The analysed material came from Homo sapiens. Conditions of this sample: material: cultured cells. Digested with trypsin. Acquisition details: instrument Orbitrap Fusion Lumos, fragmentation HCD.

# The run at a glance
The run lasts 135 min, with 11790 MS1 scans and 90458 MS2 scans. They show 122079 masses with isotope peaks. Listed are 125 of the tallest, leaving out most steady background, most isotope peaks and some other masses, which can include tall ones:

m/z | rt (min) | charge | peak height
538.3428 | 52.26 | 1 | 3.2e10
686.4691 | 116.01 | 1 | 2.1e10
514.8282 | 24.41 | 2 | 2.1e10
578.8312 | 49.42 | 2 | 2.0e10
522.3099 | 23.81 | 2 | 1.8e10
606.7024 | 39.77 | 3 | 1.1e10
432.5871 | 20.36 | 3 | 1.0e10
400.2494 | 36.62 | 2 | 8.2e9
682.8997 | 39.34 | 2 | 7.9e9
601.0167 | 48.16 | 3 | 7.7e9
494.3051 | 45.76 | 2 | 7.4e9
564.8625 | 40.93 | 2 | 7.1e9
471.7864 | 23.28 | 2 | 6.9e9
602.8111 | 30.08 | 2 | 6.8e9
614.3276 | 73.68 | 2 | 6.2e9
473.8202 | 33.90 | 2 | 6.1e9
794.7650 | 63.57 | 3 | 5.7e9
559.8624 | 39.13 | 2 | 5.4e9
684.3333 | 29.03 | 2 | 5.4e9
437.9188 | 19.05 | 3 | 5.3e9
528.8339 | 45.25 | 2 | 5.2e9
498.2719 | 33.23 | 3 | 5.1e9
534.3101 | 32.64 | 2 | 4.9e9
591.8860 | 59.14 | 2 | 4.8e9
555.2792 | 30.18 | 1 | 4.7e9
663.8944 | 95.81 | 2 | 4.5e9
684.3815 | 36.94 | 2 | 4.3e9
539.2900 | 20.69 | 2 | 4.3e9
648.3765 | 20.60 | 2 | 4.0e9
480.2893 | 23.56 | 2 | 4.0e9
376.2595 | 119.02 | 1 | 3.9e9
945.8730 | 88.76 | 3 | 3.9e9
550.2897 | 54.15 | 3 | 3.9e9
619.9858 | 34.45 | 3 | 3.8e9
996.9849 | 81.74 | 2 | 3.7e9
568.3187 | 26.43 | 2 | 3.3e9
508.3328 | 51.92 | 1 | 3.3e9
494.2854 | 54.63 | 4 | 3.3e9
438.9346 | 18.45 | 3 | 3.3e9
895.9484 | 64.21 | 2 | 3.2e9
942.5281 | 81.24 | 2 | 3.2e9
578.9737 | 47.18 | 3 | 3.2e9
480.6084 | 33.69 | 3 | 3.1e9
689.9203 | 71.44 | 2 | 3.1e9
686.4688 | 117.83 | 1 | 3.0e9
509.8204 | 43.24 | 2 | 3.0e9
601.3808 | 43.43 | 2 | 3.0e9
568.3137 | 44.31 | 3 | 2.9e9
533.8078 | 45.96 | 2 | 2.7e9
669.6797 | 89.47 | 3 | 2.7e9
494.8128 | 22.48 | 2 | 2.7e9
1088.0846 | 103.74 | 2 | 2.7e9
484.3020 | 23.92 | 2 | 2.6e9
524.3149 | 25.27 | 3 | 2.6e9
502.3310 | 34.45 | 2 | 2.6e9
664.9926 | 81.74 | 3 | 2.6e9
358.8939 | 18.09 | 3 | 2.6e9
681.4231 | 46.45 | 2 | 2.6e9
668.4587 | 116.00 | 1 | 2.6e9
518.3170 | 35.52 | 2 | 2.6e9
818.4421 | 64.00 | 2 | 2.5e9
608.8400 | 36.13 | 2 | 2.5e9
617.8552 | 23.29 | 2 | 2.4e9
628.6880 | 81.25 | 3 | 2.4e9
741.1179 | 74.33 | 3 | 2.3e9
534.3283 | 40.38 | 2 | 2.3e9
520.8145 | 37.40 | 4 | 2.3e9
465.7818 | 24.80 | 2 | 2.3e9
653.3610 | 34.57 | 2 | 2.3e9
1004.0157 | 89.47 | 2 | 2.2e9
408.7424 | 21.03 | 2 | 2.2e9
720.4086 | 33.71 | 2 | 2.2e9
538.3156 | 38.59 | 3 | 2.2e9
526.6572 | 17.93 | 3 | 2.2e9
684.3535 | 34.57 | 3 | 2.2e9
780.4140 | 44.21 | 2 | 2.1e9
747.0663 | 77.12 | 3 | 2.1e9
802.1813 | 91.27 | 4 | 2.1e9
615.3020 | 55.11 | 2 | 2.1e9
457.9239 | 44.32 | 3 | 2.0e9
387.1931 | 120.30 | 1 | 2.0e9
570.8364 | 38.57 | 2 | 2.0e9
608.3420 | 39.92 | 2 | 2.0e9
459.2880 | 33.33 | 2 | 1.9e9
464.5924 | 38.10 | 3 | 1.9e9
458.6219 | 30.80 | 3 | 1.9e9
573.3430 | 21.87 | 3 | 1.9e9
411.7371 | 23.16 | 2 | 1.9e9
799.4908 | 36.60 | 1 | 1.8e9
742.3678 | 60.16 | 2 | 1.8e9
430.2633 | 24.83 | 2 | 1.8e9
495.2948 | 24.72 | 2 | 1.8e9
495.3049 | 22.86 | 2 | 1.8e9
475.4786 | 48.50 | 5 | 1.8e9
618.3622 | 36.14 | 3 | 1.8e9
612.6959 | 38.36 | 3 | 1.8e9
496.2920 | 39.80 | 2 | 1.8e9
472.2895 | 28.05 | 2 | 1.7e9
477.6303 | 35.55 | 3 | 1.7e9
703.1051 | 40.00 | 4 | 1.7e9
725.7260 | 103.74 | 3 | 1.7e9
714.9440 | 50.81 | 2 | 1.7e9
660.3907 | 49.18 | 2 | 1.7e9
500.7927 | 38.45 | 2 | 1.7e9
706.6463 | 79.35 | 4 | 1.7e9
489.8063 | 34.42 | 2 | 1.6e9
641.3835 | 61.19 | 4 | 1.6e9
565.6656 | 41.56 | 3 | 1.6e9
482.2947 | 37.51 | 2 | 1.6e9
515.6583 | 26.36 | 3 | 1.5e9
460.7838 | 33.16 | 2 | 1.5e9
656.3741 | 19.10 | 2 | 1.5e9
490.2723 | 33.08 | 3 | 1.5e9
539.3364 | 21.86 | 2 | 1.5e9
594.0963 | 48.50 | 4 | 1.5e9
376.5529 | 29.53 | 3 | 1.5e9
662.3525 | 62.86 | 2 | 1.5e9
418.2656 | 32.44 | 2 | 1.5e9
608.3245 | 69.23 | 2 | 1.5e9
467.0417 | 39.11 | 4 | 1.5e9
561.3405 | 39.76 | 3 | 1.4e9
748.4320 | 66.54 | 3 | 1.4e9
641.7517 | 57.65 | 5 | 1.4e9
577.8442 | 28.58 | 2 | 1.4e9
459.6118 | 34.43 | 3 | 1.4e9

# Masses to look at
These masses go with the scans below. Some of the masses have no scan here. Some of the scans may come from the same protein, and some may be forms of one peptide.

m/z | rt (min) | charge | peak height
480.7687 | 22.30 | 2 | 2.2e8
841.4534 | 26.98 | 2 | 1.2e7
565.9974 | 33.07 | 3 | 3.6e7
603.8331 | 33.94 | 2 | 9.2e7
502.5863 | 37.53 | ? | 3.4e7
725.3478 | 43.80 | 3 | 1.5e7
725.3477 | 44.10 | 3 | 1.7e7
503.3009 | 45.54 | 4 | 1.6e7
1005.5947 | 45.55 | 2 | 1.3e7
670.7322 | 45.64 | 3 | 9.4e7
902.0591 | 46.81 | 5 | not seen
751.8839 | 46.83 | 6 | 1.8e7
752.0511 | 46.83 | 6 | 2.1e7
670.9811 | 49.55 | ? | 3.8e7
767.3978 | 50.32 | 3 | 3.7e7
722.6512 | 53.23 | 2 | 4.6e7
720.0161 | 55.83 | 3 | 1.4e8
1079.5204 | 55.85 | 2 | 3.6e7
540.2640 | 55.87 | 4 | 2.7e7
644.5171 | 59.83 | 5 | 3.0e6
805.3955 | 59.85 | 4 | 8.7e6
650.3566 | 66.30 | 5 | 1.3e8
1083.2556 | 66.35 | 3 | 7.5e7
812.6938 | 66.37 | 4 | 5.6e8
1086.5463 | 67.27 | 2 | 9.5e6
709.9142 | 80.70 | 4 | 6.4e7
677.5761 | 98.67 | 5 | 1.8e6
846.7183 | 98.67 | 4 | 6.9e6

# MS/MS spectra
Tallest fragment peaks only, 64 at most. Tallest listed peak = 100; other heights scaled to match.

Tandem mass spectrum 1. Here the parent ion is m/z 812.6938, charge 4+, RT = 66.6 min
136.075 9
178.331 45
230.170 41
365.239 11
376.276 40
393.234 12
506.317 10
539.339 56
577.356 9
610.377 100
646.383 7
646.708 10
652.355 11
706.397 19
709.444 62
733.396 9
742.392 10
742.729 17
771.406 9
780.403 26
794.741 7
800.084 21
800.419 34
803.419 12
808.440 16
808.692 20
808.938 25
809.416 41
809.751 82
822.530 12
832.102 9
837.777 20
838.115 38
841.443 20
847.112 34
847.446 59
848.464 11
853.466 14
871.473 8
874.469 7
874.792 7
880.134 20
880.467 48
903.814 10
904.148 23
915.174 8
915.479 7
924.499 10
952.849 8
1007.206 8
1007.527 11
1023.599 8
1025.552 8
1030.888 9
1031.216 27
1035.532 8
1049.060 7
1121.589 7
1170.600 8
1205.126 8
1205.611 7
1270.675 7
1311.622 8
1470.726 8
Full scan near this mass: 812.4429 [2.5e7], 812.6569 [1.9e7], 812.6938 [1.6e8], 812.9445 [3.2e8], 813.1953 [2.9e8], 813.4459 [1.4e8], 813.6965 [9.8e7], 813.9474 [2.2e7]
Assignment: (tmt)-YLAEFATGNDRK(tmt)EAAENSLVAYK(tmt) (99%)
From: 14-3-3 protein epsilon (YWHAE, P62258)
Marked peaks: 376.276 (y(1)), 539.339 (y(2)), 610.377 (y(3)), 709.444 (y(4)), 822.530 (y(5)), 1023.599 (y(7)), 646.383 (y(13)^3+), 393.234 (b(1)), 506.317 (b(2)), 577.356 (b(3)), 706.397 (b(4)), 853.466 (b(5)), 924.499 (b(6)), 1025.552 (b(7)), 742.392 (b(16)^3+), 780.403 (b(17)^3+), 809.416 (b(18)^3+), 847.112 (b(19)^3+), 880.134 (b(20)^3+), 903.814 (b(21)^3+), 365.239 (a(1)), 808.440 (precursor-17^4+), 136.075 (immonium Y), 230.170 (tag ion), 742.729 (b(16)^3+ 13C), 808.692 (precursor-17^4+ 13C), 808.938 (precursor-17^4+ 13C2), 809.751 (b(18)^3+ 13C), 847.446 (b(19)^3+ 13C), 880.467 (b(20)^3+ 13C), 904.148 (b(21)^3+ 13C)

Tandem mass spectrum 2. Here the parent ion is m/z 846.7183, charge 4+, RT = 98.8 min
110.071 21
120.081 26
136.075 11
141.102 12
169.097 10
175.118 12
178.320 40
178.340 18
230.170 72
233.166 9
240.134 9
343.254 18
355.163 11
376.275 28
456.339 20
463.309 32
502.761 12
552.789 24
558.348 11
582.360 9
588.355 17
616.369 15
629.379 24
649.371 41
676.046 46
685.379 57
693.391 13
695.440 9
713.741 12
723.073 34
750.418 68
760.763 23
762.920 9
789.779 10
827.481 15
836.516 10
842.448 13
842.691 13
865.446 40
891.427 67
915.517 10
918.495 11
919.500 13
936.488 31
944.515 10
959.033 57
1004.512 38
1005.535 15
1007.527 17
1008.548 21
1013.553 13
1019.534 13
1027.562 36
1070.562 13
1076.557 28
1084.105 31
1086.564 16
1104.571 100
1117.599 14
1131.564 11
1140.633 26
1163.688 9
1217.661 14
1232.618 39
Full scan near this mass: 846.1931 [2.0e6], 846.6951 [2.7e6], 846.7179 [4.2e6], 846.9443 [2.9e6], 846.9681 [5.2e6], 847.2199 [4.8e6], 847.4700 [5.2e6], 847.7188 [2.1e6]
Assignment: (tmt)-LIC(cam)C(cam)DILDVLDK(tmt)HLIPAAN(deam)TGESK(tmt) (99%)
From: 14-3-3 protein epsilon (YWHAE, P62258)
Marked peaks: 376.275 (y(1)), 463.309 (y(2)), 649.371 (y(4)), 750.418 (y(5)), 865.446 (y(6)), 936.488 (y(7)), 1007.527 (y(8)), 1104.571 (y(9)), 552.789 (y(9)^2+), 1217.661 (y(10)), 343.254 (b(1)), 456.339 (b(2)), 616.369 (b(3)), 891.427 (b(5)), 1004.512 (b(6)), 1117.599 (b(7)), 1232.618 (b(8)), 959.033 (b(12)^2+), 1027.562 (b(13)^2+), 685.379 (b(13)^3+), 1084.105 (b(14)^2+), 723.073 (b(14)^3+), 760.763 (b(15)^3+), 1086.564 (y(9)-18), 141.102 (int PA-28), 169.097 (int PA), 240.134 (int PAA), 355.163 (int PAAN(deam)), 110.071 (immonium H), 230.170 (tag ion)

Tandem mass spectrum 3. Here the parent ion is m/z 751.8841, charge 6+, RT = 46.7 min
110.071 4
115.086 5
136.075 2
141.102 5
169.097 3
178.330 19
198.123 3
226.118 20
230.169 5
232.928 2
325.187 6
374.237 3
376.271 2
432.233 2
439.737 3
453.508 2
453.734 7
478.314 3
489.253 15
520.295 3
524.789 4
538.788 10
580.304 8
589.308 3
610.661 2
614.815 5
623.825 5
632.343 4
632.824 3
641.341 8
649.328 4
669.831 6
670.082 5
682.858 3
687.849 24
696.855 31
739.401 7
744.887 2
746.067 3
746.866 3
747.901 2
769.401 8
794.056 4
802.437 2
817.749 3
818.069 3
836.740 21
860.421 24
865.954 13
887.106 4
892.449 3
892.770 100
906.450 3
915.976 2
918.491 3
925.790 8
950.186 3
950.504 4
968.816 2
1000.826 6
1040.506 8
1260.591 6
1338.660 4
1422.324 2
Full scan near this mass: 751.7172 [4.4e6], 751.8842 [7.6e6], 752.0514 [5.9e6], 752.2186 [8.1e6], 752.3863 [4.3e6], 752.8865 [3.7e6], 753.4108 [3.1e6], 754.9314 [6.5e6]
Assignment: (tmt)-SDVTHHAVTSQLPQVPAGAGSRPIGEQEEEEYETK(tmt)GGR isolated at M+1 (99%)
From: E3 ubiquitin-protein ligase HECTD1 (HECTD1, Q9ULT8)
Marked peaks: 374.237 (y(5)^2+), 520.295 (y(7)^2+), 649.328 (y(9)^2+), 1040.506 (y(16)^2+), 794.056 (y(19)^3+), 836.740 (y(21)^3+), 860.421 (y(22)^3+), 1338.660 (y(23)^2+), 892.770 (y(23)^3+), 925.790 (y(24)^3+), 1000.826 (y(26)^3+), 432.233 (b(2)), 632.343 (b(4)), 769.401 (b(5)), 906.450 (b(6)), 453.734 (b(6)^2+), 489.253 (b(7)^2+), 538.788 (b(8)^2+), 589.308 (b(9)^2+), 632.824 (b(10)^2+), 696.855 (b(11)^2+), 865.954 (b(14)^2+), 610.661 (b(15)^3+), 580.304 (b(9)-18^2+), 623.825 (b(10)-18^2+), 687.849 (b(11)-18^2+), 744.887 (b(12)-17^2+), 141.102 (int PA-28), 169.097 (int PA), 198.123 (int PQ-28), 226.118 (int PQ), 325.187 (int PQV), 110.071 (immonium H), 136.075 (immonium Y), 230.169 (tag ion)

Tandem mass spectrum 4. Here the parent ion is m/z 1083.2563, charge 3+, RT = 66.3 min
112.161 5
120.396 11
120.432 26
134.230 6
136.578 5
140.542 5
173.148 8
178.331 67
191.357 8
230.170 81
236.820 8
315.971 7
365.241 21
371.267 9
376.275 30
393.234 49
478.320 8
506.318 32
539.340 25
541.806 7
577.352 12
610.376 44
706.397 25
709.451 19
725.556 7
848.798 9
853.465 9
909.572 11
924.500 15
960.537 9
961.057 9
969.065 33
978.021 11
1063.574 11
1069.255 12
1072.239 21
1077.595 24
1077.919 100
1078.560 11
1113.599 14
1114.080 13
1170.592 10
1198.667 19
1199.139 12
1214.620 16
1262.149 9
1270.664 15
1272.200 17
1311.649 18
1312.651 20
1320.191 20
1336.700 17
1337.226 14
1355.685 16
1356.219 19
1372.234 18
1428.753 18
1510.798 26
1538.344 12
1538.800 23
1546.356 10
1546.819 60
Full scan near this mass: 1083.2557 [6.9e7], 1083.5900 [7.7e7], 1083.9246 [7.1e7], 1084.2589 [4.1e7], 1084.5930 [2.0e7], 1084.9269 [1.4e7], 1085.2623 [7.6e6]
Same neutral mass as scan 1, at another charge and at about the same time. Shared peaks include that scan's b(3), b(4), b(5), b(6), y(1), y(2), y(3) and y(4).
Assignment: (tmt)-YLAEFATGNDRK(tmt)EAAENSLVAYK(tmt) (99%)
From: 14-3-3 protein epsilon (YWHAE, P62258)
Marked peaks: 376.275 (y(1)), 539.340 (y(2)), 610.376 (y(3)), 709.451 (y(4)), 969.065 (y(13)^2+), 393.234 (b(1)), 506.318 (b(2)), 577.352 (b(3)), 706.397 (b(4)), 853.465 (b(5)), 924.500 (b(6)), 1311.649 (b(10)), 365.241 (a(1)), 478.320 (a(2)), 230.170 (tag ion), 1312.651 (b(10) 13C)

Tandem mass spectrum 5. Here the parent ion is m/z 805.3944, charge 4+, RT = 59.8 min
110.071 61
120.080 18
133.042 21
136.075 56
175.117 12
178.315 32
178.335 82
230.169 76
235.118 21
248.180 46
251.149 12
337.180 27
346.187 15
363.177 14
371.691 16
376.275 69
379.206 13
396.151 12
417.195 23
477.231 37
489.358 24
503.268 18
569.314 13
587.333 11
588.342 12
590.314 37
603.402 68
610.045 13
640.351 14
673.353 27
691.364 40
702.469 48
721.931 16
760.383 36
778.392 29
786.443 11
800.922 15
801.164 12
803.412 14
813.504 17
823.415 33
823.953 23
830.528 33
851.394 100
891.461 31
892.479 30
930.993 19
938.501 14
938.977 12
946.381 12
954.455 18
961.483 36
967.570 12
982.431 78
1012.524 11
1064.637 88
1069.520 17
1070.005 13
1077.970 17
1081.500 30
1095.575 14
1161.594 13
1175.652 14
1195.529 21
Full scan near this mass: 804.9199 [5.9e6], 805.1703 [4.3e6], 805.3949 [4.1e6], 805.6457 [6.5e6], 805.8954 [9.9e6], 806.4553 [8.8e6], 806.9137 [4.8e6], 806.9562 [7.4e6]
Assignment: (tmt)-SC(cam)LTC(cam)MVNYC(cam)EEHLQPHQVNIK(tmt) (99%)
From: Tripartite motif-containing protein 16 (TRIM16, O95361)
Marked peaks: 376.275 (y(1)), 489.358 (y(2)), 603.402 (y(3)), 702.469 (y(4)), 830.528 (y(5)), 1064.637 (y(7)), 721.931 (y(10)^2+), 786.443 (y(11)^2+), 477.231 (b(2)), 590.314 (b(3)), 691.364 (b(4)), 851.394 (b(5)), 982.431 (b(6)), 1081.500 (b(7)), 1077.970 (b(15)^2+), 813.504 (y(5)-17), 588.342 (y(8)-17^2+), 673.353 (b(4)-18), 235.118 (int PH), 251.149 (int HL), 363.177 (int QPH), 379.206 (int HLQ), 396.151 (int EEH), 110.071 (immonium H), 133.042 (immonium C(cam)), 136.075 (immonium Y), 230.169 (tag ion)

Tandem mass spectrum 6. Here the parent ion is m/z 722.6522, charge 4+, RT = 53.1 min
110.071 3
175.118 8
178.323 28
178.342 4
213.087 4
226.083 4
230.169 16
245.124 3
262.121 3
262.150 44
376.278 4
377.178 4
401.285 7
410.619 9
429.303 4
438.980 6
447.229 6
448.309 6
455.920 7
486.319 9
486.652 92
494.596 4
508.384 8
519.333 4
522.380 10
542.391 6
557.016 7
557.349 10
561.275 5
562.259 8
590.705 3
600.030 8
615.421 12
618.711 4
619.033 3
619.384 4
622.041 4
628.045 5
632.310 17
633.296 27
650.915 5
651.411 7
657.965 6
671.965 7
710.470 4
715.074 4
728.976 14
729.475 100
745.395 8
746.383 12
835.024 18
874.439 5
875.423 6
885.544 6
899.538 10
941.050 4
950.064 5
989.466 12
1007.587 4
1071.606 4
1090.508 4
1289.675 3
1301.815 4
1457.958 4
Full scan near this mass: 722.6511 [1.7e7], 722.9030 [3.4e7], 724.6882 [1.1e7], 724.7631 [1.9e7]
Assignment: (tmt)-K(tmt)K(tmt)VWLDPNETNEIANAN(deam)SR (90%)
From: Large ribosomal subunit protein eL19 (RPL19, P84098)
Marked peaks: 175.118 (y(1)), 262.150 (y(2)), 377.178 (y(3)), 562.259 (y(5)), 633.296 (y(6)), 746.383 (y(7)), 875.423 (y(8)), 989.466 (y(9)), 1090.508 (y(10)), 522.380 (b(3)^2+), 615.421 (b(4)^2+), 410.619 (b(4)^3+), 671.965 (b(5)^2+), 448.309 (b(5)^3+), 1457.958 (b(6)), 729.475 (b(6)^2+), 486.652 (b(6)^3+), 835.024 (b(8)^2+), 557.016 (b(8)^3+), 899.538 (b(9)^2+), 600.030 (b(9)^3+), 950.064 (b(10)^2+), 1071.606 (b(12)^2+), 245.124 (y(2)-17), 941.050 (b(10)-18^2+), 213.087 (int DP), 230.169 (tag ion), 557.349 (b(8)^3+ 13C)

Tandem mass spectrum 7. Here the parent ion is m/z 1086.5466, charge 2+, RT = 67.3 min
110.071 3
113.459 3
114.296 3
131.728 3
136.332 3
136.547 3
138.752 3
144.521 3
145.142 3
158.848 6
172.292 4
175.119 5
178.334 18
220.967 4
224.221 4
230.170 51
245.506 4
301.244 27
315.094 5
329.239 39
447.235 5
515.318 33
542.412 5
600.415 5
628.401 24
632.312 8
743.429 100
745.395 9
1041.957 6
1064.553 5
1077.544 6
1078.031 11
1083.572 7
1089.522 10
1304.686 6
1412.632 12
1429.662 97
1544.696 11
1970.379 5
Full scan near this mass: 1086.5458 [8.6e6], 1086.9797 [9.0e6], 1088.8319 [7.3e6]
Assignment: (tmt)-VWLDPNETNEIANANSR (99%)
From: Large ribosomal subunit protein eL19 (RPL19, P84098)
Marked peaks: 175.119 (y(1)), 447.235 (y(4)), 632.312 (y(6)), 745.395 (y(7)), 1089.522 (y(10)), 1429.662 (y(13)), 1544.696 (y(14)), 329.239 (b(1)), 515.318 (b(2)), 628.401 (b(3)), 743.429 (b(4)), 1083.572 (b(7)), 1412.632 (y(13)-17), 301.244 (a(1)), 1077.544 (precursor-18^2+), 1078.031 (precursor-17^2+), 230.170 (tag ion)

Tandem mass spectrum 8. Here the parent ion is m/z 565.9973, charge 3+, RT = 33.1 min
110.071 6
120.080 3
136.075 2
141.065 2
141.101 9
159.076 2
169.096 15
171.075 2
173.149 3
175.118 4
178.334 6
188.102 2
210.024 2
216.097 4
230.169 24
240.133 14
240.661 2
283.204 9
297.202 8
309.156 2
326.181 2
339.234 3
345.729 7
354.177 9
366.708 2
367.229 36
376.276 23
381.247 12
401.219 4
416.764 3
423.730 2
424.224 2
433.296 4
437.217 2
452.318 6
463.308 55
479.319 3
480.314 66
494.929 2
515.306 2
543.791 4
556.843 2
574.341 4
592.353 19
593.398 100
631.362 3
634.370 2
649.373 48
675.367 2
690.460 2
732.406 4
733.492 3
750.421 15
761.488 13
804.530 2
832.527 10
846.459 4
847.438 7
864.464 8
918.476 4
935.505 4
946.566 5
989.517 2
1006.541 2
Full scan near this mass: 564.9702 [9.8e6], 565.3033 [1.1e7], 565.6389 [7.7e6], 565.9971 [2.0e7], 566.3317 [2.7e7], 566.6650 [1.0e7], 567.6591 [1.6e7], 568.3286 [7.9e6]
Compared with scan 2, this peptide measures about 1687.87 Da lighter. The peaks in common include scan 2's y(1), y(2), y(4) and y(5).
Assignment: (tmt)-HLIPAANTGESK(tmt) (99%)
From: 14-3-3 protein epsilon (YWHAE, P62258)
Marked peaks: 376.276 (y(1)), 463.308 (y(2)), 592.353 (y(3)), 649.373 (y(4)), 750.421 (y(5)), 864.464 (y(6)), 935.505 (y(7)), 1006.541 (y(8)), 367.229 (b(1)), 480.314 (b(2)), 240.661 (b(2)^2+), 593.398 (b(3)), 297.202 (b(3)^2+), 345.729 (b(4)^2+), 761.488 (b(5)), 381.247 (b(5)^2+), 832.527 (b(6)), 416.764 (b(6)^2+), 946.566 (b(7)), 574.341 (y(3)-18), 631.362 (y(4)-18), 732.406 (y(5)-18), 366.708 (y(5)-18^2+), 846.459 (y(6)-18), 847.438 (y(6)-17), 423.730 (y(6)-18^2+), 424.224 (y(6)-17^2+), 918.476 (y(7)-17), 989.517 (y(8)-17), 543.791 (y(9)-17^2+), 515.306 (b(8)-18^2+), 339.234 (a(1)), 452.318 (a(2)), 733.492 (a(5)), 804.530 (a(6)), 141.065 (int TG-18), 141.101 (int PA-28), 159.076 (int TG), 169.096 (int PA), 188.102 (int NT-28), 216.097 (int NT), 240.133 (int PAA), 354.177 (int PAAN), 110.071 (immonium H), 230.169 (tag ion)

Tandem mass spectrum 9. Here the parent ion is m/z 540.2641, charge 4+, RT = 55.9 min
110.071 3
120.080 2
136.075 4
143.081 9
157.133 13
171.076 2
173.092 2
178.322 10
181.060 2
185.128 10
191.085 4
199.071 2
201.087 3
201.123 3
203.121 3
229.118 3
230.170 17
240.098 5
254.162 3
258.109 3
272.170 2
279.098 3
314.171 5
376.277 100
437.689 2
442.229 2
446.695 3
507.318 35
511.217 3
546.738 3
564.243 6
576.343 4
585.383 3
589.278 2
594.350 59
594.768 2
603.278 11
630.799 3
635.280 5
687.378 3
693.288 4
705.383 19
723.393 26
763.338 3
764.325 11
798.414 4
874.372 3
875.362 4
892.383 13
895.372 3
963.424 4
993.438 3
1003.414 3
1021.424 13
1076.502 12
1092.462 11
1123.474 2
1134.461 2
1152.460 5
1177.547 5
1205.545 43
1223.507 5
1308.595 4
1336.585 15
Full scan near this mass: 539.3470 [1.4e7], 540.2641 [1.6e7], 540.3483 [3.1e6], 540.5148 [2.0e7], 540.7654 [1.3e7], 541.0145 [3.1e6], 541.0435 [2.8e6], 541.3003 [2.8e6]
Assignment: LAEQAERYDEMVESMK(tmt) (99%)
From: 14-3-3 protein epsilon (YWHAE, P62258)
Marked peaks: 376.277 (y(1)), 507.318 (y(2)), 254.162 (y(2)^2+), 594.350 (y(3)), 723.393 (y(4)), 185.128 (b(2)), 314.171 (b(3)), 442.229 (b(4)), 798.414 (b(7)), 1076.502 (b(9)), 1205.545 (b(10)), 603.278 (b(10)^2+), 1336.585 (b(11)), 576.343 (y(3)-18), 705.383 (y(4)-18), 594.768 (b(10)-17^2+), 157.133 (a(2)), 1177.547 (a(10)), 1308.595 (a(11)), 173.092 (int AE-28), 201.087 (int AE), 201.123 (int VE-28), 229.118 (int VE), 240.098 (int EQ-18), 258.109 (int EQ), 279.098 (int YD), 564.243 (int ERYD), 136.075 (immonium Y), 230.170 (tag ion)

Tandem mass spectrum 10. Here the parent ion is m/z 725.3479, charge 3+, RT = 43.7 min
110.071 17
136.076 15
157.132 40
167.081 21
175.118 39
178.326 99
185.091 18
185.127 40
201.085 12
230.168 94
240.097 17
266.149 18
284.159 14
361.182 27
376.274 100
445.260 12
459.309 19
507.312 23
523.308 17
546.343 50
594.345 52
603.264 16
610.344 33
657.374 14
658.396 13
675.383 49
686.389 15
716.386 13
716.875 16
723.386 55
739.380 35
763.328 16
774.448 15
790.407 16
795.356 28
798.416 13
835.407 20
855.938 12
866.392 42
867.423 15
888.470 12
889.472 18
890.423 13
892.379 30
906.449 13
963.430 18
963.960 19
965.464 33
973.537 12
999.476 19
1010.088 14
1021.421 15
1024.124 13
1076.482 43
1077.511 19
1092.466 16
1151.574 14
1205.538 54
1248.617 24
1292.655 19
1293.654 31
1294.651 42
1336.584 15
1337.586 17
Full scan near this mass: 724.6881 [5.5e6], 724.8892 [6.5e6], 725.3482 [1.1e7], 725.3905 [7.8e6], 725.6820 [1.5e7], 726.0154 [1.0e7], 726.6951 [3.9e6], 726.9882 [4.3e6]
Against scan 9, the neutral mass is about 15.99 Da heavier. Shared peaks include scan 9's b(2), b(9), b(10), b(10)^2+, y(1), y(2), y(3) and y(4).
Assignment: LAEQAERYDEM(ox)VESMK(tmt) (55%); LAEQAERYDEMVESM(ox)K(tmt) (45%)
From: 14-3-3 protein epsilon (YWHAE, P62258)
Marked peaks for the first candidate: 376.274 (y(1)), 507.312 (y(2)), 594.345 (y(3)), 723.386 (y(4)), 185.127 (b(2)), 1076.482 (b(9)), 1205.538 (b(10)), 603.264 (b(10)^2+), 157.132 (a(2)), 136.076 (immonium Y), 230.168 (tag ion)

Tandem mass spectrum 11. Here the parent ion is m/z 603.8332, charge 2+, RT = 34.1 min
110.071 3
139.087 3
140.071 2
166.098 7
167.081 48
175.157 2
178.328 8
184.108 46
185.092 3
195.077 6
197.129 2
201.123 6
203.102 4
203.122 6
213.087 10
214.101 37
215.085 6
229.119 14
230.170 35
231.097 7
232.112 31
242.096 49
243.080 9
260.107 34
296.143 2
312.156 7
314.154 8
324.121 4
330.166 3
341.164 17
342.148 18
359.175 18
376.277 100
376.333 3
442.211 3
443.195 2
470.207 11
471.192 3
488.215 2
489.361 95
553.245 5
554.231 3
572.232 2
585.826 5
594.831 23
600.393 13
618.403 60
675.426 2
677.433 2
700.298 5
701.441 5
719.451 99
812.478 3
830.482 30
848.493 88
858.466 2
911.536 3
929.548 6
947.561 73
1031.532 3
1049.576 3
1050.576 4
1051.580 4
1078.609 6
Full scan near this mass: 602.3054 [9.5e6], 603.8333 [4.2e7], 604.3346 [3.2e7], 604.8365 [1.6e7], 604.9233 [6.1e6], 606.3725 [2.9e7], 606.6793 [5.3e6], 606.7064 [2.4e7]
Assignment: QMVETELK(tmt) (99%)
From: 14-3-3 protein epsilon (YWHAE, P62258)
Marked peaks: 376.277 (y(1)), 489.361 (y(2)), 618.403 (y(3)), 719.451 (y(4)), 848.493 (y(5)), 947.561 (y(6)), 1078.609 (y(7)), 260.107 (b(2)), 359.175 (b(3)), 488.215 (b(4)), 600.393 (y(3)-18), 701.441 (y(4)-18), 830.482 (y(5)-18), 929.548 (y(6)-18), 242.096 (b(2)-18), 243.080 (b(2)-17), 341.164 (b(3)-18), 342.148 (b(3)-17), 470.207 (b(4)-18), 471.192 (b(4)-17), 700.298 (b(6)-18), 232.112 (a(2)), 594.831 (precursor-18^2+), 201.123 (int VE-28), 203.102 (int ET-28), 213.087 (int ET-18), 229.119 (int VE), 231.097 (int ET), 312.156 (int VET-18), 330.166 (int VET), 230.170 (tag ion)

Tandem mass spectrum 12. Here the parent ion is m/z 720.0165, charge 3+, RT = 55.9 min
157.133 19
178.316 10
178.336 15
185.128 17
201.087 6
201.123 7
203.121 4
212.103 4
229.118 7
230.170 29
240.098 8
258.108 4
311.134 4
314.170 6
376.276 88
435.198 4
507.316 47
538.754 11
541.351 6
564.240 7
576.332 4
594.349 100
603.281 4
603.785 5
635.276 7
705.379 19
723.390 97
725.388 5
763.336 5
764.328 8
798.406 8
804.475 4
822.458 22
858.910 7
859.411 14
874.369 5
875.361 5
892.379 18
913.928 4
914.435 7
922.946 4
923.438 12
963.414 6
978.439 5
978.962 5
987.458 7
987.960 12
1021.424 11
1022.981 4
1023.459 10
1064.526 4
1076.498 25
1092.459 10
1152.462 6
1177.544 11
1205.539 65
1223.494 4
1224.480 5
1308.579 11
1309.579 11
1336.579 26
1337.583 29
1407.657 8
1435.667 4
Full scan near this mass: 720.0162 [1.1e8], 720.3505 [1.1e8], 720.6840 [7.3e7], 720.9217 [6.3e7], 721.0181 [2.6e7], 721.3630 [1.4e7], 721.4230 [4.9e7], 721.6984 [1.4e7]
The same neutral mass as scan 9, in a different charge state and at about the same time. Recurring here: that scan's b(9), b(10), b(10)^2+, b(11), y(1), y(2), y(3) and y(4).
Assignment: LAEQAERYDEMVESMK(tmt) (99%)
From: 14-3-3 protein epsilon (YWHAE, P62258)
Marked peaks: 376.276 (y(1)), 507.316 (y(2)), 594.349 (y(3)), 723.390 (y(4)), 822.458 (y(5)), 858.910 (y(12)^2+), 922.946 (y(13)^2+), 987.458 (y(14)^2+), 1022.981 (y(15)^2+), 185.128 (b(2)), 314.170 (b(3)), 798.406 (b(7)), 1076.498 (b(9)), 538.754 (b(9)^2+), 1205.539 (b(10)), 603.281 (b(10)^2+), 1336.579 (b(11)), 1435.667 (b(12)), 576.332 (y(3)-18), 705.379 (y(4)-18), 1064.526 (y(7)-18), 913.928 (y(13)-18^2+), 914.435 (y(13)-17^2+), 157.133 (a(2)), 1177.544 (a(10)), 1407.657 (a(12)), 201.087 (int AE), 201.123 (int VE-28), 229.118 (int VE), 240.098 (int EQ-18), 258.108 (int EQ), 435.198 (int RYD), 564.240 (int ERYD), 230.170 (tag ion), 603.785 (b(10)^2+ 13C), 859.411 (y(12)^2+ 13C), 987.960 (y(14)^2+ 13C), 1337.583 (b(11) 13C)

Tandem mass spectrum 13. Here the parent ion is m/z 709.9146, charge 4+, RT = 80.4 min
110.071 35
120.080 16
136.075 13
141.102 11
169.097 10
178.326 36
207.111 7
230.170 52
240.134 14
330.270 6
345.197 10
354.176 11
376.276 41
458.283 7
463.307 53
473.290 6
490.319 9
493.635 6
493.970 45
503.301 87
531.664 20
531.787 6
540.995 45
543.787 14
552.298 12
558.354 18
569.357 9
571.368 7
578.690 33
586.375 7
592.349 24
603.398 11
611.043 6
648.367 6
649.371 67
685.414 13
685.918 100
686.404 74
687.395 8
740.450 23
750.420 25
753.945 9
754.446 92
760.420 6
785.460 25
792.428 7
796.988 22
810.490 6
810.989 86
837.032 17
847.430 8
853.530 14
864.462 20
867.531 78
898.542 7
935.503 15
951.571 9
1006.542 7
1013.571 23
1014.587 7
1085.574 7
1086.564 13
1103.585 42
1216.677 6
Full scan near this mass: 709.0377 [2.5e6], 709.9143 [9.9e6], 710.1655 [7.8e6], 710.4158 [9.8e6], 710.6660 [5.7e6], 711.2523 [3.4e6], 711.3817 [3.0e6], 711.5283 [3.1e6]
Against scan 8, this peptide measures about 1140.66 Da heavier. The peaks in common include scan 8's y(1), y(2), y(3), y(4), y(5), y(6), y(7) and y(8). Shifted by that mass, divided by the ion's charge: that scan's b(2)^2+ to 810.989 (b(10)^2+ here), b(3)^2+ to 867.531 (b(11)^2+ here), b(5)^2+ to 951.571 (b(13)^2+ here).
Assignment: (tmt)-DILDVLDK(tmt)HLIPAANTGESK(tmt) (99%)
From: 14-3-3 protein epsilon (YWHAE, P62258)
Marked peaks: 376.276 (y(1)), 463.307 (y(2)), 592.349 (y(3)), 649.371 (y(4)), 750.420 (y(5)), 864.462 (y(6)), 935.503 (y(7)), 1006.542 (y(8)), 1103.585 (y(9)), 552.298 (y(9)^2+), 1216.677 (y(10)), 345.197 (b(1)), 458.283 (b(2)), 571.368 (b(3)), 785.460 (b(5)), 898.542 (b(6)), 1013.571 (b(7)), 685.918 (b(8)^2+), 754.446 (b(9)^2+), 503.301 (b(9)^3+), 810.989 (b(10)^2+), 540.995 (b(10)^3+), 867.531 (b(11)^2+), 578.690 (b(11)^3+), 611.043 (b(12)^3+), 951.571 (b(13)^2+), 847.430 (y(6)-17), 1085.574 (y(9)-18), 1086.564 (y(9)-17), 543.787 (y(9)-17^2+), 141.102 (int PA-28), 169.097 (int PA), 240.134 (int PAA), 354.176 (int PAAN), 473.290 (int DK(tmt)), 586.375 (int LDK(tmt)), 110.071 (immonium H), 230.170 (tag ion)

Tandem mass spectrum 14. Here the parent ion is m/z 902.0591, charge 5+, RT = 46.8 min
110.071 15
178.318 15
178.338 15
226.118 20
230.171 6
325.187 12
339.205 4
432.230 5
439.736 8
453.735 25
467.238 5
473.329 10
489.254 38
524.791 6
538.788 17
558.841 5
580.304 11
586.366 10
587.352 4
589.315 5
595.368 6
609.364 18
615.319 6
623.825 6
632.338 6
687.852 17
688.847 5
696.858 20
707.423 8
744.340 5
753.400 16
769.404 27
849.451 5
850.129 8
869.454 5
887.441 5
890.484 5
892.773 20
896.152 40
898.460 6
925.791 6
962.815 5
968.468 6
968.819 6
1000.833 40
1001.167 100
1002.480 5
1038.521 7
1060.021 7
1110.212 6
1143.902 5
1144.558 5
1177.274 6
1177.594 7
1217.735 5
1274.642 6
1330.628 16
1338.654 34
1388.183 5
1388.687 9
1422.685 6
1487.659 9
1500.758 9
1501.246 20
Assignment: (tmt)-SDVTHHAVTSQLPQVPAGAGSRPIGEQEEEEYETK(tmt)GGR isolated at M+1 (90%)
From: E3 ubiquitin-protein ligase HECTD1 (HECTD1, Q9ULT8)
Marked peaks: 1338.654 (y(23)^2+), 892.773 (y(23)^3+), 1388.183 (y(24)^2+), 925.791 (y(24)^3+), 968.468 (y(25)^3+), 1500.758 (y(26)^2+), 1000.833 (y(26)^3+), 1038.521 (y(27)^3+), 1110.212 (y(29)^3+), 1143.902 (y(30)^3+), 432.230 (b(2)), 632.338 (b(4)), 769.404 (b(5)), 453.735 (b(6)^2+), 489.254 (b(7)^2+), 538.788 (b(8)^2+), 1177.594 (b(9)), 589.315 (b(9)^2+), 696.858 (b(11)^2+), 753.400 (b(12)^2+), 580.304 (b(9)-18^2+), 623.825 (b(10)-18^2+), 687.852 (b(11)-18^2+), 898.460 (precursor-17^5+), 226.118 (int PQ), 325.187 (int PQV), 339.205 (int QLP), 110.071 (immonium H), 230.171 (tag ion), 1001.167 (y(26)^3+ 13C), 1388.687 (y(24)^2+ 13C)

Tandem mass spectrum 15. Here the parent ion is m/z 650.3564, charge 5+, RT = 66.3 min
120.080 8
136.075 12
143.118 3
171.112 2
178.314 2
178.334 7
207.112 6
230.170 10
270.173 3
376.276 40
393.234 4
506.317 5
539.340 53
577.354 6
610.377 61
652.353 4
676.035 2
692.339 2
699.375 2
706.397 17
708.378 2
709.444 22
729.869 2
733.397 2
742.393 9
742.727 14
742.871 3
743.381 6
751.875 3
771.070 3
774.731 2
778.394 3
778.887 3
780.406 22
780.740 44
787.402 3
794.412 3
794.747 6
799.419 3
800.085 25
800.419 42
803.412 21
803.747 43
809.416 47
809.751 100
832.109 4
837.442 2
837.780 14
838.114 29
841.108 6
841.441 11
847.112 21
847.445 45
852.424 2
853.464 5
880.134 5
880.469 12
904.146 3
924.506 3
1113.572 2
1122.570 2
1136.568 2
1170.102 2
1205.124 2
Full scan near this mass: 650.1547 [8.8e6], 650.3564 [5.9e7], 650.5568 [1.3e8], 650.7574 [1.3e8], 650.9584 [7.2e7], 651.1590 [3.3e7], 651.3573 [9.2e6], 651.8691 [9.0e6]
Same neutral mass as scan 1, in a different charge state and at about the same time. The peaks in common include scan 1's b(17)^3+, b(18)^3+, b(19)^3+, b(20)^3+, y(1), y(2), y(3) and y(4).
Assignment: (tmt)-YLAEFATGNDRK(tmt)EAAENSLVAYK(tmt) (99%)
From: 14-3-3 protein epsilon (YWHAE, P62258)
Marked peaks: 376.276 (y(1)), 539.340 (y(2)), 270.173 (y(2)^2+), 610.377 (y(3)), 709.444 (y(4)), 393.234 (b(1)), 506.317 (b(2)), 577.354 (b(3)), 706.397 (b(4)), 853.464 (b(5)), 924.506 (b(6)), 699.375 (b(15)^3+), 742.393 (b(16)^3+), 1170.102 (b(17)^2+), 780.406 (b(17)^3+), 809.416 (b(18)^3+), 847.112 (b(19)^3+), 880.134 (b(20)^3+), 143.118 (int VA-28), 171.112 (int VA), 120.080 (immonium F), 136.075 (immonium Y), 230.170 (tag ion), 742.727 (b(16)^3+ 13C), 780.740 (b(17)^3+ 13C), 809.751 (b(18)^3+ 13C), 847.445 (b(19)^3+ 13C), 880.469 (b(20)^3+ 13C)

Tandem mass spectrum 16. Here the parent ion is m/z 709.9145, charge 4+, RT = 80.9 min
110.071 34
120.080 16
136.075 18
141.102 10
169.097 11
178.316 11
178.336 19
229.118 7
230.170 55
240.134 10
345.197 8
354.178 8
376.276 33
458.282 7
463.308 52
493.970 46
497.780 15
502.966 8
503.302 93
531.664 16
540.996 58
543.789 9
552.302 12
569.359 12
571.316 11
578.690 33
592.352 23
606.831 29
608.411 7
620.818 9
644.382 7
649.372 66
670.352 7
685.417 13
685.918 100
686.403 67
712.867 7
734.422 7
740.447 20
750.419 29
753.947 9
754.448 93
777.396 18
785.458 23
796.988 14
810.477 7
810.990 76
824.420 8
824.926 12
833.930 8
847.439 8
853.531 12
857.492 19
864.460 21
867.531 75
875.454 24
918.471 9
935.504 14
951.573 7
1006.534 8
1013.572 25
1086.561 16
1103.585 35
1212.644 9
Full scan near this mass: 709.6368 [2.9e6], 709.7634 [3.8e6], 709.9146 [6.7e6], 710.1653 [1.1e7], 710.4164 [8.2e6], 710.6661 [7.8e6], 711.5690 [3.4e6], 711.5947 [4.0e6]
Same precursor as scan 13. Recurring here: that scan's y(3), y(4), y(5), y(6), y(7), y(8), y(9) and y(9)^2+.
Assignment: (tmt)-DILDVLDK(tmt)HLIPAANTGESK(tmt) (99%)
From: 14-3-3 protein epsilon (YWHAE, P62258)
Marked peaks: 376.276 (y(1)), 463.308 (y(2)), 592.352 (y(3)), 649.372 (y(4)), 750.419 (y(5)), 864.460 (y(6)), 935.504 (y(7)), 1006.534 (y(8)), 1103.585 (y(9)), 552.302 (y(9)^2+), 345.197 (b(1)), 458.282 (b(2)), 785.458 (b(5)), 1013.572 (b(7)), 685.918 (b(8)^2+), 754.448 (b(9)^2+), 503.302 (b(9)^3+), 810.990 (b(10)^2+), 540.996 (b(10)^3+), 867.531 (b(11)^2+), 578.690 (b(11)^3+), 951.573 (b(13)^2+), 847.439 (y(6)-17), 918.471 (y(7)-17), 1086.561 (y(9)-17), 543.789 (y(9)-17^2+), 141.102 (int PA-28), 169.097 (int PA), 229.118 (int LD), 240.134 (int PAA), 354.178 (int PAAN), 608.411 (int K(tmt)HL), 110.071 (immonium H), 230.170 (tag ion)

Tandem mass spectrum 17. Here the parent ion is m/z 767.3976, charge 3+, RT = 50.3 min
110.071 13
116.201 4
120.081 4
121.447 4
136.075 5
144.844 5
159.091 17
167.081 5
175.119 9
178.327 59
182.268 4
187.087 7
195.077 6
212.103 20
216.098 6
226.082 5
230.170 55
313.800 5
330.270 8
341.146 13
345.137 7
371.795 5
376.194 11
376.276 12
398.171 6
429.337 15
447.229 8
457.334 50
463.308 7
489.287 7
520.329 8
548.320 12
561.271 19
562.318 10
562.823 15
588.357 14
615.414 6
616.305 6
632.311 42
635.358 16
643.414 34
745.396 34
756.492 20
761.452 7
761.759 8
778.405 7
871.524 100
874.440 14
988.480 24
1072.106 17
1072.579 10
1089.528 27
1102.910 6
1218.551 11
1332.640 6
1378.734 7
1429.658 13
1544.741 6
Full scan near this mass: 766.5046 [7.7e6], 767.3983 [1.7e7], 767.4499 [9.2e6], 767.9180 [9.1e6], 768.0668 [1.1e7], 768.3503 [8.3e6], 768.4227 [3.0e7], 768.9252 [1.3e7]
Against scan 7, this peptide measures about 128.09 Da heavier. Shared peaks include scan 7's y(1), y(4), y(6), y(7), y(10) and y(13). Shifted by that mass: that scan's b(1) to 457.334 (b(2) here), b(2) to 643.414 (b(3) here), b(3) to 756.492 (b(4) here), b(4) to 871.524 (b(5) here).
Assignment: K(tmt)VWLDPNETNEIANANSR (99%)
From: Large ribosomal subunit protein eL19 (RPL19, P84098)
Marked peaks: 175.119 (y(1)), 376.194 (y(3)), 447.229 (y(4)), 561.271 (y(5)), 632.311 (y(6)), 745.396 (y(7)), 874.440 (y(8)), 988.480 (y(9)), 1089.528 (y(10)), 1429.658 (y(13)), 457.334 (b(2)), 643.414 (b(3)), 756.492 (b(4)), 871.524 (b(5)), 778.405 (b(11)^2+), 330.270 (a(1)), 429.337 (a(2)), 615.414 (a(3)), 212.103 (int PN), 216.098 (int TN), 341.146 (int PNE), 345.137 (int NET), 159.091 (immonium W), 230.170 (tag ion)

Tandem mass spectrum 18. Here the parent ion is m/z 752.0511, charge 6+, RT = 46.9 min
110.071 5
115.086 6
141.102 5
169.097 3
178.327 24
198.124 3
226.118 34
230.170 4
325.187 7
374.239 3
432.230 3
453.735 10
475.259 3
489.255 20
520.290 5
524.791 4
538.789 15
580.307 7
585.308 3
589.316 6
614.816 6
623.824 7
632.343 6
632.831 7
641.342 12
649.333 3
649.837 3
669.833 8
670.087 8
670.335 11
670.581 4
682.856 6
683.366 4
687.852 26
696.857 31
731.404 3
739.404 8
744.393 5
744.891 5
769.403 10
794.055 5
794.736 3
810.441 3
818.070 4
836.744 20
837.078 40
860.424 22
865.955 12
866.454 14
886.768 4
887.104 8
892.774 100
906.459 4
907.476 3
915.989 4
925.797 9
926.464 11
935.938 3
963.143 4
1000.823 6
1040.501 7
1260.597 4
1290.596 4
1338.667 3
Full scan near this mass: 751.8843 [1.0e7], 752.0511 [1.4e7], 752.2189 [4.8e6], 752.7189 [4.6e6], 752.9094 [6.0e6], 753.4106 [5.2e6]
Assignment: (tmt)-SDVTHHAVTSQLPQVPAGAGSRPIGEQEEEEYETK(tmt)GGR isolated at M+2 (98%)
From: E3 ubiquitin-protein ligase HECTD1 (HECTD1, Q9ULT8)
Marked peaks: 374.239 (y(5)^2+), 520.290 (y(7)^2+), 649.333 (y(9)^2+), 1040.501 (y(16)^2+), 794.055 (y(19)^3+), 836.744 (y(21)^3+), 860.424 (y(22)^3+), 1338.667 (y(23)^2+), 892.774 (y(23)^3+), 925.797 (y(24)^3+), 1000.823 (y(26)^3+), 432.230 (b(2)), 632.343 (b(4)), 769.403 (b(5)), 906.459 (b(6)), 453.735 (b(6)^2+), 489.255 (b(7)^2+), 538.789 (b(8)^2+), 589.316 (b(9)^2+), 632.831 (b(10)^2+), 696.857 (b(11)^2+), 865.955 (b(14)^2+), 580.307 (b(9)-18^2+), 623.824 (b(10)-18^2+), 687.852 (b(11)-18^2+), 744.393 (b(12)-18^2+), 744.891 (b(12)-17^2+), 141.102 (int PA-28), 169.097 (int PA), 198.124 (int PQ-28), 226.118 (int PQ), 325.187 (int PQV), 110.071 (immonium H), 230.170 (tag ion), 649.837 (y(9)^2+ 13C), 837.078 (y(21)^3+ 13C), 866.454 (b(14)^2+ 13C)

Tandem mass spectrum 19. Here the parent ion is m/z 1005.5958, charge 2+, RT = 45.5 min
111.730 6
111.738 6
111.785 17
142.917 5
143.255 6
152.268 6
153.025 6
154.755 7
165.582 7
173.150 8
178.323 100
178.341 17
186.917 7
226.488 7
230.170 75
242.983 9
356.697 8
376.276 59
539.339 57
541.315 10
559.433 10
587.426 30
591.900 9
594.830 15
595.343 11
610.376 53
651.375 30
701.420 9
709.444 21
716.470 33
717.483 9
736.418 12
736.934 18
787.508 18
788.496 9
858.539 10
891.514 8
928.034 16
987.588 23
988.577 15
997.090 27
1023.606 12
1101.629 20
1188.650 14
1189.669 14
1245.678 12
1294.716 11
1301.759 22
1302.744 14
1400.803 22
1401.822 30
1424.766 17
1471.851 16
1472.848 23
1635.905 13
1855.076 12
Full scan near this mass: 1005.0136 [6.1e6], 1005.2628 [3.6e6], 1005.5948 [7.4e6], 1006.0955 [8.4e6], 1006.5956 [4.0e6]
Against scan 15, this peptide measures about 1237.57 Da lighter. Shared peaks include that scan's y(1), y(2), y(3) and y(4).
Assignment: (tmt)-K(tmt)EAAENSLVAYK(tmt) (99%)
From: 14-3-3 protein epsilon (YWHAE, P62258)
Marked peaks: 376.276 (y(1)), 539.339 (y(2)), 610.376 (y(3)), 709.444 (y(4)), 1023.606 (y(7)), 1294.716 (y(10)), 587.426 (b(1)), 716.470 (b(2)), 787.508 (b(3)), 858.539 (b(4)), 987.588 (b(5)), 1101.629 (b(6)), 1188.650 (b(7)), 594.830 (b(7)^2+), 1301.759 (b(8)), 651.375 (b(8)^2+), 1400.803 (b(9)), 1471.851 (b(10)), 559.433 (a(1)), 997.090 (precursor-17^2+), 230.170 (tag ion), 1472.848 (b(10) 13C)

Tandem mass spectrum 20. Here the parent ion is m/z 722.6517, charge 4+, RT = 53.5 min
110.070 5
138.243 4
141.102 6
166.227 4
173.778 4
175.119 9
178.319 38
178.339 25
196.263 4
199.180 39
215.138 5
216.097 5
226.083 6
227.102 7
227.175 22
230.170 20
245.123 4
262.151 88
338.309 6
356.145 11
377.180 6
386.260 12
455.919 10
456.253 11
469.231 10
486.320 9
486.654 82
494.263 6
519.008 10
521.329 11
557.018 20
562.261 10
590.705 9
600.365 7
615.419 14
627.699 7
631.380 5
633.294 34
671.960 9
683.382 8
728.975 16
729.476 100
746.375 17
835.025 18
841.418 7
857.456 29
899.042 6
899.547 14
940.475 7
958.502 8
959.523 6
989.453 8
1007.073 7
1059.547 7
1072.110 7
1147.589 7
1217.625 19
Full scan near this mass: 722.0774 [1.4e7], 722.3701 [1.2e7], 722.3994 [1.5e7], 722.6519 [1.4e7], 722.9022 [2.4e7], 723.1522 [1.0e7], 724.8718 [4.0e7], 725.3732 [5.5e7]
Same precursor as scan 6 and at about the same time. The peaks in common include that scan's b(9)^2+, y(1), y(2), y(3), y(5), y(6), y(7) and y(9).
Assignment: (tmt)-K(tmt)K(tmt)VWLDPNETNEIANAN(deam)SR (98%)
From: Large ribosomal subunit protein eL19 (RPL19, P84098)
Marked peaks: 175.119 (y(1)), 262.151 (y(2)), 377.180 (y(3)), 562.261 (y(5)), 633.294 (y(6)), 746.375 (y(7)), 989.453 (y(9)), 615.419 (b(4)^2+), 671.960 (b(5)^2+), 729.476 (b(6)^2+), 486.654 (b(6)^3+), 519.008 (b(7)^3+), 835.025 (b(8)^2+), 557.018 (b(8)^3+), 899.547 (b(9)^2+), 245.123 (y(2)-17), 216.097 (y(4)-17^2+), 230.170 (tag ion)

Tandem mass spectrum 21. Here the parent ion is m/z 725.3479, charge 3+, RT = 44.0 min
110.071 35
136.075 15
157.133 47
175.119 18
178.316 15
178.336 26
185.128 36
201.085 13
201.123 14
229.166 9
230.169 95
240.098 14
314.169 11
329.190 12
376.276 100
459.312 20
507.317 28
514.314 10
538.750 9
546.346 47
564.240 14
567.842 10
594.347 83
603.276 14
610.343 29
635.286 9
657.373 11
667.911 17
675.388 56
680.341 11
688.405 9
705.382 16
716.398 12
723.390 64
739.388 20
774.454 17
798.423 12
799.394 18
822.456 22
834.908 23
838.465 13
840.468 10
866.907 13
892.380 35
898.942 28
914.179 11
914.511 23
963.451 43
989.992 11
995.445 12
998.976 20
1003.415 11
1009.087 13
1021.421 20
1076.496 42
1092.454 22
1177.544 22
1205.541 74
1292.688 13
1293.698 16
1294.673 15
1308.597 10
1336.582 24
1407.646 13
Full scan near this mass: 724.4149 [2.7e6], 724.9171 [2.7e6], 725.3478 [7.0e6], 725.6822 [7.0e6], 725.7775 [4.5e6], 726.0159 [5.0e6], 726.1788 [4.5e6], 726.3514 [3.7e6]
Compared with scan 12, the neutral mass is about 15.99 Da heavier. Shared peaks include that scan's b(9)^2+, b(10), b(10)^2+, y(1), y(2), y(3), y(4) and y(5). Shifted by that mass, divided by the ion's charge: that scan's y(12)^2+ to 866.907, y(14)^2+ to 995.445.
Assignment: LAEQAERYDEM(ox)VESMK(tmt) (99%)
From: 14-3-3 protein epsilon (YWHAE, P62258)
Marked peaks: 376.276 (y(1)), 507.317 (y(2)), 594.347 (y(3)), 723.390 (y(4)), 822.456 (y(5)), 866.907 (y(12)^2+), 995.445 (y(14)^2+), 185.128 (b(2)), 314.169 (b(3)), 1076.496 (b(9)), 538.750 (b(9)^2+), 1205.541 (b(10)), 603.276 (b(10)^2+), 705.382 (y(4)-18), 834.908 (y(12)-64^2+), 963.451 (y(14)-64^2+), 157.133 (a(2)), 1177.544 (a(10)), 564.240 (int ERYD), 136.075 (immonium Y), 230.169 (tag ion)

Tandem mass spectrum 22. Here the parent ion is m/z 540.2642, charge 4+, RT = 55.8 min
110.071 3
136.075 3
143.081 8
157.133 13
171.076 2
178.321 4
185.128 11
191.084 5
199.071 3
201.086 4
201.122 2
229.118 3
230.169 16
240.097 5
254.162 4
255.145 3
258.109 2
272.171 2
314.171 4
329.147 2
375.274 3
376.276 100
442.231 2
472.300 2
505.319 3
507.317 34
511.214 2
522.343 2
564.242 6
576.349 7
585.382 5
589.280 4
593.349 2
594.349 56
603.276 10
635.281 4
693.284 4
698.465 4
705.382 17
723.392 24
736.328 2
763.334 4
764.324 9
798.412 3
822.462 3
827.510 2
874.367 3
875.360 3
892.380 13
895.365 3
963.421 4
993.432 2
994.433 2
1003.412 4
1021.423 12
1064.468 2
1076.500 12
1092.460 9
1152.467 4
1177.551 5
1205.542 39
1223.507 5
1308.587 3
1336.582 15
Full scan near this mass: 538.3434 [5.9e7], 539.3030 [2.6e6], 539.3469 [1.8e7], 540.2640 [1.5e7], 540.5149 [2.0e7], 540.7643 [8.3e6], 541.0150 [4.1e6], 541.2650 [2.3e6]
The same neutral mass as scan 12, at another charge and at about the same time. Shared peaks include scan 12's b(10), b(10)^2+, b(11), y(1), y(2), y(3), y(4) and y(5).
Assignment: LAEQAERYDEMVESMK(tmt) (99%)
From: 14-3-3 protein epsilon (YWHAE, P62258)
Marked peaks: 376.276 (y(1)), 507.317 (y(2)), 254.162 (y(2)^2+), 594.349 (y(3)), 723.392 (y(4)), 822.462 (y(5)), 185.128 (b(2)), 314.171 (b(3)), 442.231 (b(4)), 798.412 (b(7)), 1076.500 (b(9)), 1205.542 (b(10)), 603.276 (b(10)^2+), 1336.582 (b(11)), 705.382 (y(4)-18), 157.133 (a(2)), 1177.551 (a(10)), 1308.587 (a(11)), 201.086 (int AE), 201.122 (int VE-28), 229.118 (int VE), 240.097 (int EQ-18), 258.109 (int EQ), 329.147 (int AEQ), 564.242 (int ERYD), 136.075 (immonium Y), 230.169 (tag ion)

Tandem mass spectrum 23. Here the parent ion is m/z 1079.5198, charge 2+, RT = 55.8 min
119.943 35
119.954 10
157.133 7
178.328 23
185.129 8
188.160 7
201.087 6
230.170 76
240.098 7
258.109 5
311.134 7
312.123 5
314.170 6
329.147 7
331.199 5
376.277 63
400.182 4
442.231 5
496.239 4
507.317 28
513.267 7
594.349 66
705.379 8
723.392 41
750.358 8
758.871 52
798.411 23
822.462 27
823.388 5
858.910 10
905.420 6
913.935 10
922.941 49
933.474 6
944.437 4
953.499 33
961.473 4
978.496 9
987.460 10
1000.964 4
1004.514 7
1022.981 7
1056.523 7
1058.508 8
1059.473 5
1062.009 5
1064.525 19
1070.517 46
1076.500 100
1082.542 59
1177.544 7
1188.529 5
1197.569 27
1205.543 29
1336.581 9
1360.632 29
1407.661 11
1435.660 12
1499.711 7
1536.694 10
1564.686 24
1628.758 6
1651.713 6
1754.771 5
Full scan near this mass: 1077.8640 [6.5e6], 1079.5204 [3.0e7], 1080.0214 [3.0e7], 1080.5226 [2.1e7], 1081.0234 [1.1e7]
Same neutral mass as scan 9, at another charge and at about the same time. Recurring here: scan 9's b(7), b(9), b(10), b(11), y(1), y(2), y(3) and y(4).
Assignment: LAEQAERYDEMVESMK(tmt) (99%)
From: 14-3-3 protein epsilon (YWHAE, P62258)
Marked peaks: 376.277 (y(1)), 507.317 (y(2)), 594.349 (y(3)), 723.392 (y(4)), 822.462 (y(5)), 953.499 (y(6)), 1082.542 (y(7)), 1197.569 (y(8)), 1360.632 (y(9)), 758.871 (y(10)^2+), 823.388 (y(11)^2+), 858.910 (y(12)^2+), 922.941 (y(13)^2+), 987.460 (y(14)^2+), 1022.981 (y(15)^2+), 185.129 (b(2)), 314.170 (b(3)), 442.231 (b(4)), 513.267 (b(5)), 798.411 (b(7)), 961.473 (b(8)), 1076.500 (b(9)), 1205.543 (b(10)), 1336.581 (b(11)), 1435.660 (b(12)), 1564.686 (b(13)), 1651.713 (b(14)), 705.379 (y(4)-18), 1064.525 (y(7)-18), 1499.711 (y(10)-17), 750.358 (y(10)-17^2+), 1628.758 (y(11)-17), 913.935 (y(13)-18^2+), 496.239 (b(5)-17), 944.437 (b(8)-17), 1059.473 (b(9)-17), 157.133 (a(2)), 933.474 (a(8)), 1177.544 (a(10)), 1407.661 (a(12)), 1536.694 (a(13)), 1070.517 (precursor-18^2+), 201.087 (int AE), 240.098 (int EQ-18), 258.109 (int EQ), 311.134 (int AEQ-18), 329.147 (int AEQ), 400.182 (int AEQA), 230.170 (tag ion)

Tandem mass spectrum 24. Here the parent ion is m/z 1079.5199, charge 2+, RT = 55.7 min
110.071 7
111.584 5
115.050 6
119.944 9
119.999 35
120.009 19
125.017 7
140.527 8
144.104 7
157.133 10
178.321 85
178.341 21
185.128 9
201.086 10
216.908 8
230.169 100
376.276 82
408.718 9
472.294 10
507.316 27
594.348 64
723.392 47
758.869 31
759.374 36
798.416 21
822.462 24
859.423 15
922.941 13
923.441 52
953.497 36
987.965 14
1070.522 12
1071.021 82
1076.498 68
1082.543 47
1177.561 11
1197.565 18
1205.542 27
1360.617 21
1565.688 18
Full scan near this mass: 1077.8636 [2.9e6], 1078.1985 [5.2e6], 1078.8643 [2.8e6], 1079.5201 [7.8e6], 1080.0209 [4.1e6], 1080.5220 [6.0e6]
The same precursor as scan 23 and at about the same time. Shared peaks include scan 23's y(4), y(5), y(6), y(7), y(8), y(9), y(10)^2+ and y(13)^2+.
Assignment: LAEQAERYDEMVESMK(tmt) (99%)
From: 14-3-3 protein epsilon (YWHAE, P62258)
Marked peaks: 376.276 (y(1)), 507.316 (y(2)), 594.348 (y(3)), 723.392 (y(4)), 822.462 (y(5)), 953.497 (y(6)), 1082.543 (y(7)), 1197.565 (y(8)), 1360.617 (y(9)), 758.869 (y(10)^2+), 922.941 (y(13)^2+), 185.128 (b(2)), 798.416 (b(7)), 1076.498 (b(9)), 1205.542 (b(10)), 157.133 (a(2)), 1070.522 (precursor-18^2+), 201.086 (int AE), 230.169 (tag ion), 759.374 (y(10)^2+ 13C)

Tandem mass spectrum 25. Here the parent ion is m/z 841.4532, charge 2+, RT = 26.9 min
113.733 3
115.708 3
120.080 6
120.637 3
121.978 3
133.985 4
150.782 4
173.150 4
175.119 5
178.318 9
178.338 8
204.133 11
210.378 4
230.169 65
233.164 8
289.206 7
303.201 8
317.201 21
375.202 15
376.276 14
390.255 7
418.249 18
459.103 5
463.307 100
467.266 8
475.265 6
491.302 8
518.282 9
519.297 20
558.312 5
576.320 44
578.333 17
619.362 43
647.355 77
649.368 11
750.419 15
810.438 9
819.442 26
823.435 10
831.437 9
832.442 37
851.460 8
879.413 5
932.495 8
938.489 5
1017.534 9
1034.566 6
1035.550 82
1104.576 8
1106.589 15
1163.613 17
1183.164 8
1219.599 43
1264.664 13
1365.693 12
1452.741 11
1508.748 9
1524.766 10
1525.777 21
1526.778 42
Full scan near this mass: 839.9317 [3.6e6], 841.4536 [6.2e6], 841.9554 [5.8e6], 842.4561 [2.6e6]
Assignment: (tmt)-STTGAPSTTADSK(tmt) (99%)
From: E3 ubiquitin-protein ligase HECTD1 (HECTD1, Q9ULT8)
Marked peaks: 376.276 (y(1)), 463.307 (y(2)), 578.333 (y(3)), 649.368 (y(4)), 750.419 (y(5)), 851.460 (y(6)), 938.489 (y(7)), 1035.550 (y(8)), 518.282 (y(8)^2+), 1106.589 (y(9)), 1163.613 (y(10)), 1264.664 (y(11)), 1365.693 (y(12)), 317.201 (b(1)), 418.249 (b(2)), 519.297 (b(3)), 576.320 (b(4)), 647.355 (b(5)), 831.437 (b(7)), 932.495 (b(8)), 1104.576 (b(10)), 1219.599 (b(11)), 1017.534 (y(8)-18), 558.312 (b(4)-18), 289.206 (a(1)), 390.255 (a(2)), 491.302 (a(3)), 619.362 (a(5)), 832.442 (precursor-18^2+), 230.169 (tag ion)

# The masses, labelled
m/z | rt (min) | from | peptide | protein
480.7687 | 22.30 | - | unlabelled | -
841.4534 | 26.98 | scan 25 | (tmt)-STTGAPSTTADSK(tmt) | HECTD1
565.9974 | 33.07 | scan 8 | (tmt)-HLIPAANTGESK(tmt) | YWHAE
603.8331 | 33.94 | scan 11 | QMVETELK(tmt) | YWHAE
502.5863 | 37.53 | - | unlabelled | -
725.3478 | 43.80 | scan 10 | LAEQAERYDEM(ox)VESMK(tmt) (site uncertain) | YWHAE
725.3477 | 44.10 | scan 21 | LAEQAERYDEM(ox)VESMK(tmt) | YWHAE
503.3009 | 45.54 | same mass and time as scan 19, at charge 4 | (tmt)-K(tmt)EAAENSLVAYK(tmt) | YWHAE
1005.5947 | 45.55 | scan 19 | (tmt)-K(tmt)EAAENSLVAYK(tmt) | YWHAE
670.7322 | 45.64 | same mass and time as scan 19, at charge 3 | (tmt)-K(tmt)EAAENSLVAYK(tmt) | YWHAE
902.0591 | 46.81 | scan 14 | (tmt)-SDVTHHAVTSQLPQVPAGAGSRPIGEQEEEEYETK(tmt)GGR isolated at M+1 | HECTD1
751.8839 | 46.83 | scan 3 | (tmt)-SDVTHHAVTSQLPQVPAGAGSRPIGEQEEEEYETK(tmt)GGR isolated at M+1 | HECTD1
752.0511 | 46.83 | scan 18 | (tmt)-SDVTHHAVTSQLPQVPAGAGSRPIGEQEEEEYETK(tmt)GGR isolated at M+2 | HECTD1
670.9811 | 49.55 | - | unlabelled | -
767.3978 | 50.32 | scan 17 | K(tmt)VWLDPNETNEIANANSR | RPL19
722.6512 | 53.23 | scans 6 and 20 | (tmt)-K(tmt)K(tmt)VWLDPNETNEIANAN(deam)SR | RPL19
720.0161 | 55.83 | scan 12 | LAEQAERYDEMVESMK(tmt) | YWHAE
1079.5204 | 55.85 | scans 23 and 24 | LAEQAERYDEMVESMK(tmt) | YWHAE
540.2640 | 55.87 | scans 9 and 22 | LAEQAERYDEMVESMK(tmt) | YWHAE
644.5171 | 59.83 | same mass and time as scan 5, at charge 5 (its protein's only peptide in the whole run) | (tmt)-SC(cam)LTC(cam)MVNYC(cam)EEHLQPHQVNIK(tmt) | TRIM16 (rests on one peptide)
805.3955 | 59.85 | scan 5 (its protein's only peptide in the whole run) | (tmt)-SC(cam)LTC(cam)MVNYC(cam)EEHLQPHQVNIK(tmt) | TRIM16 (rests on one peptide)
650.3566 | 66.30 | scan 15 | (tmt)-YLAEFATGNDRK(tmt)EAAENSLVAYK(tmt) | YWHAE
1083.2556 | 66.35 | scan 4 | (tmt)-YLAEFATGNDRK(tmt)EAAENSLVAYK(tmt) | YWHAE
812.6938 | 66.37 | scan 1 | (tmt)-YLAEFATGNDRK(tmt)EAAENSLVAYK(tmt) | YWHAE
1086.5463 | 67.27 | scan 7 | (tmt)-VWLDPNETNEIANANSR | RPL19
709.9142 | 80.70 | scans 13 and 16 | (tmt)-DILDVLDK(tmt)HLIPAANTGESK(tmt) | YWHAE
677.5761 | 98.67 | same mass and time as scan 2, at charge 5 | (tmt)-LIC(cam)C(cam)DILDVLDK(tmt)HLIPAAN(deam)TGESK(tmt) | YWHAE
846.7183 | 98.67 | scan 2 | (tmt)-LIC(cam)C(cam)DILDVLDK(tmt)HLIPAAN(deam)TGESK(tmt) | YWHAE

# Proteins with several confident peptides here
- Scans 1, 2, 4, 8, 9, 10, 11, 12, 13, 15, 16, 19, 21, 22, 23 and 24: 7 peptides of 14-3-3 protein epsilon (YWHAE, P62258). These scans cover residues 13-28, 87-118 and 131-153 of its 255 residues.
- Scans 3, 14, 18 and 25: 2 peptides of E3 ubiquitin-protein ligase HECTD1 (HECTD1, Q9ULT8). These scans cover residues 259-271 and 1720-1757 of its 2610 residues.
- Scans 6, 7, 17 and 20: 3 peptides of Large ribosomal subunit protein eL19 (RPL19, P84098). These scans cover residues 20-38 of its 196 residues.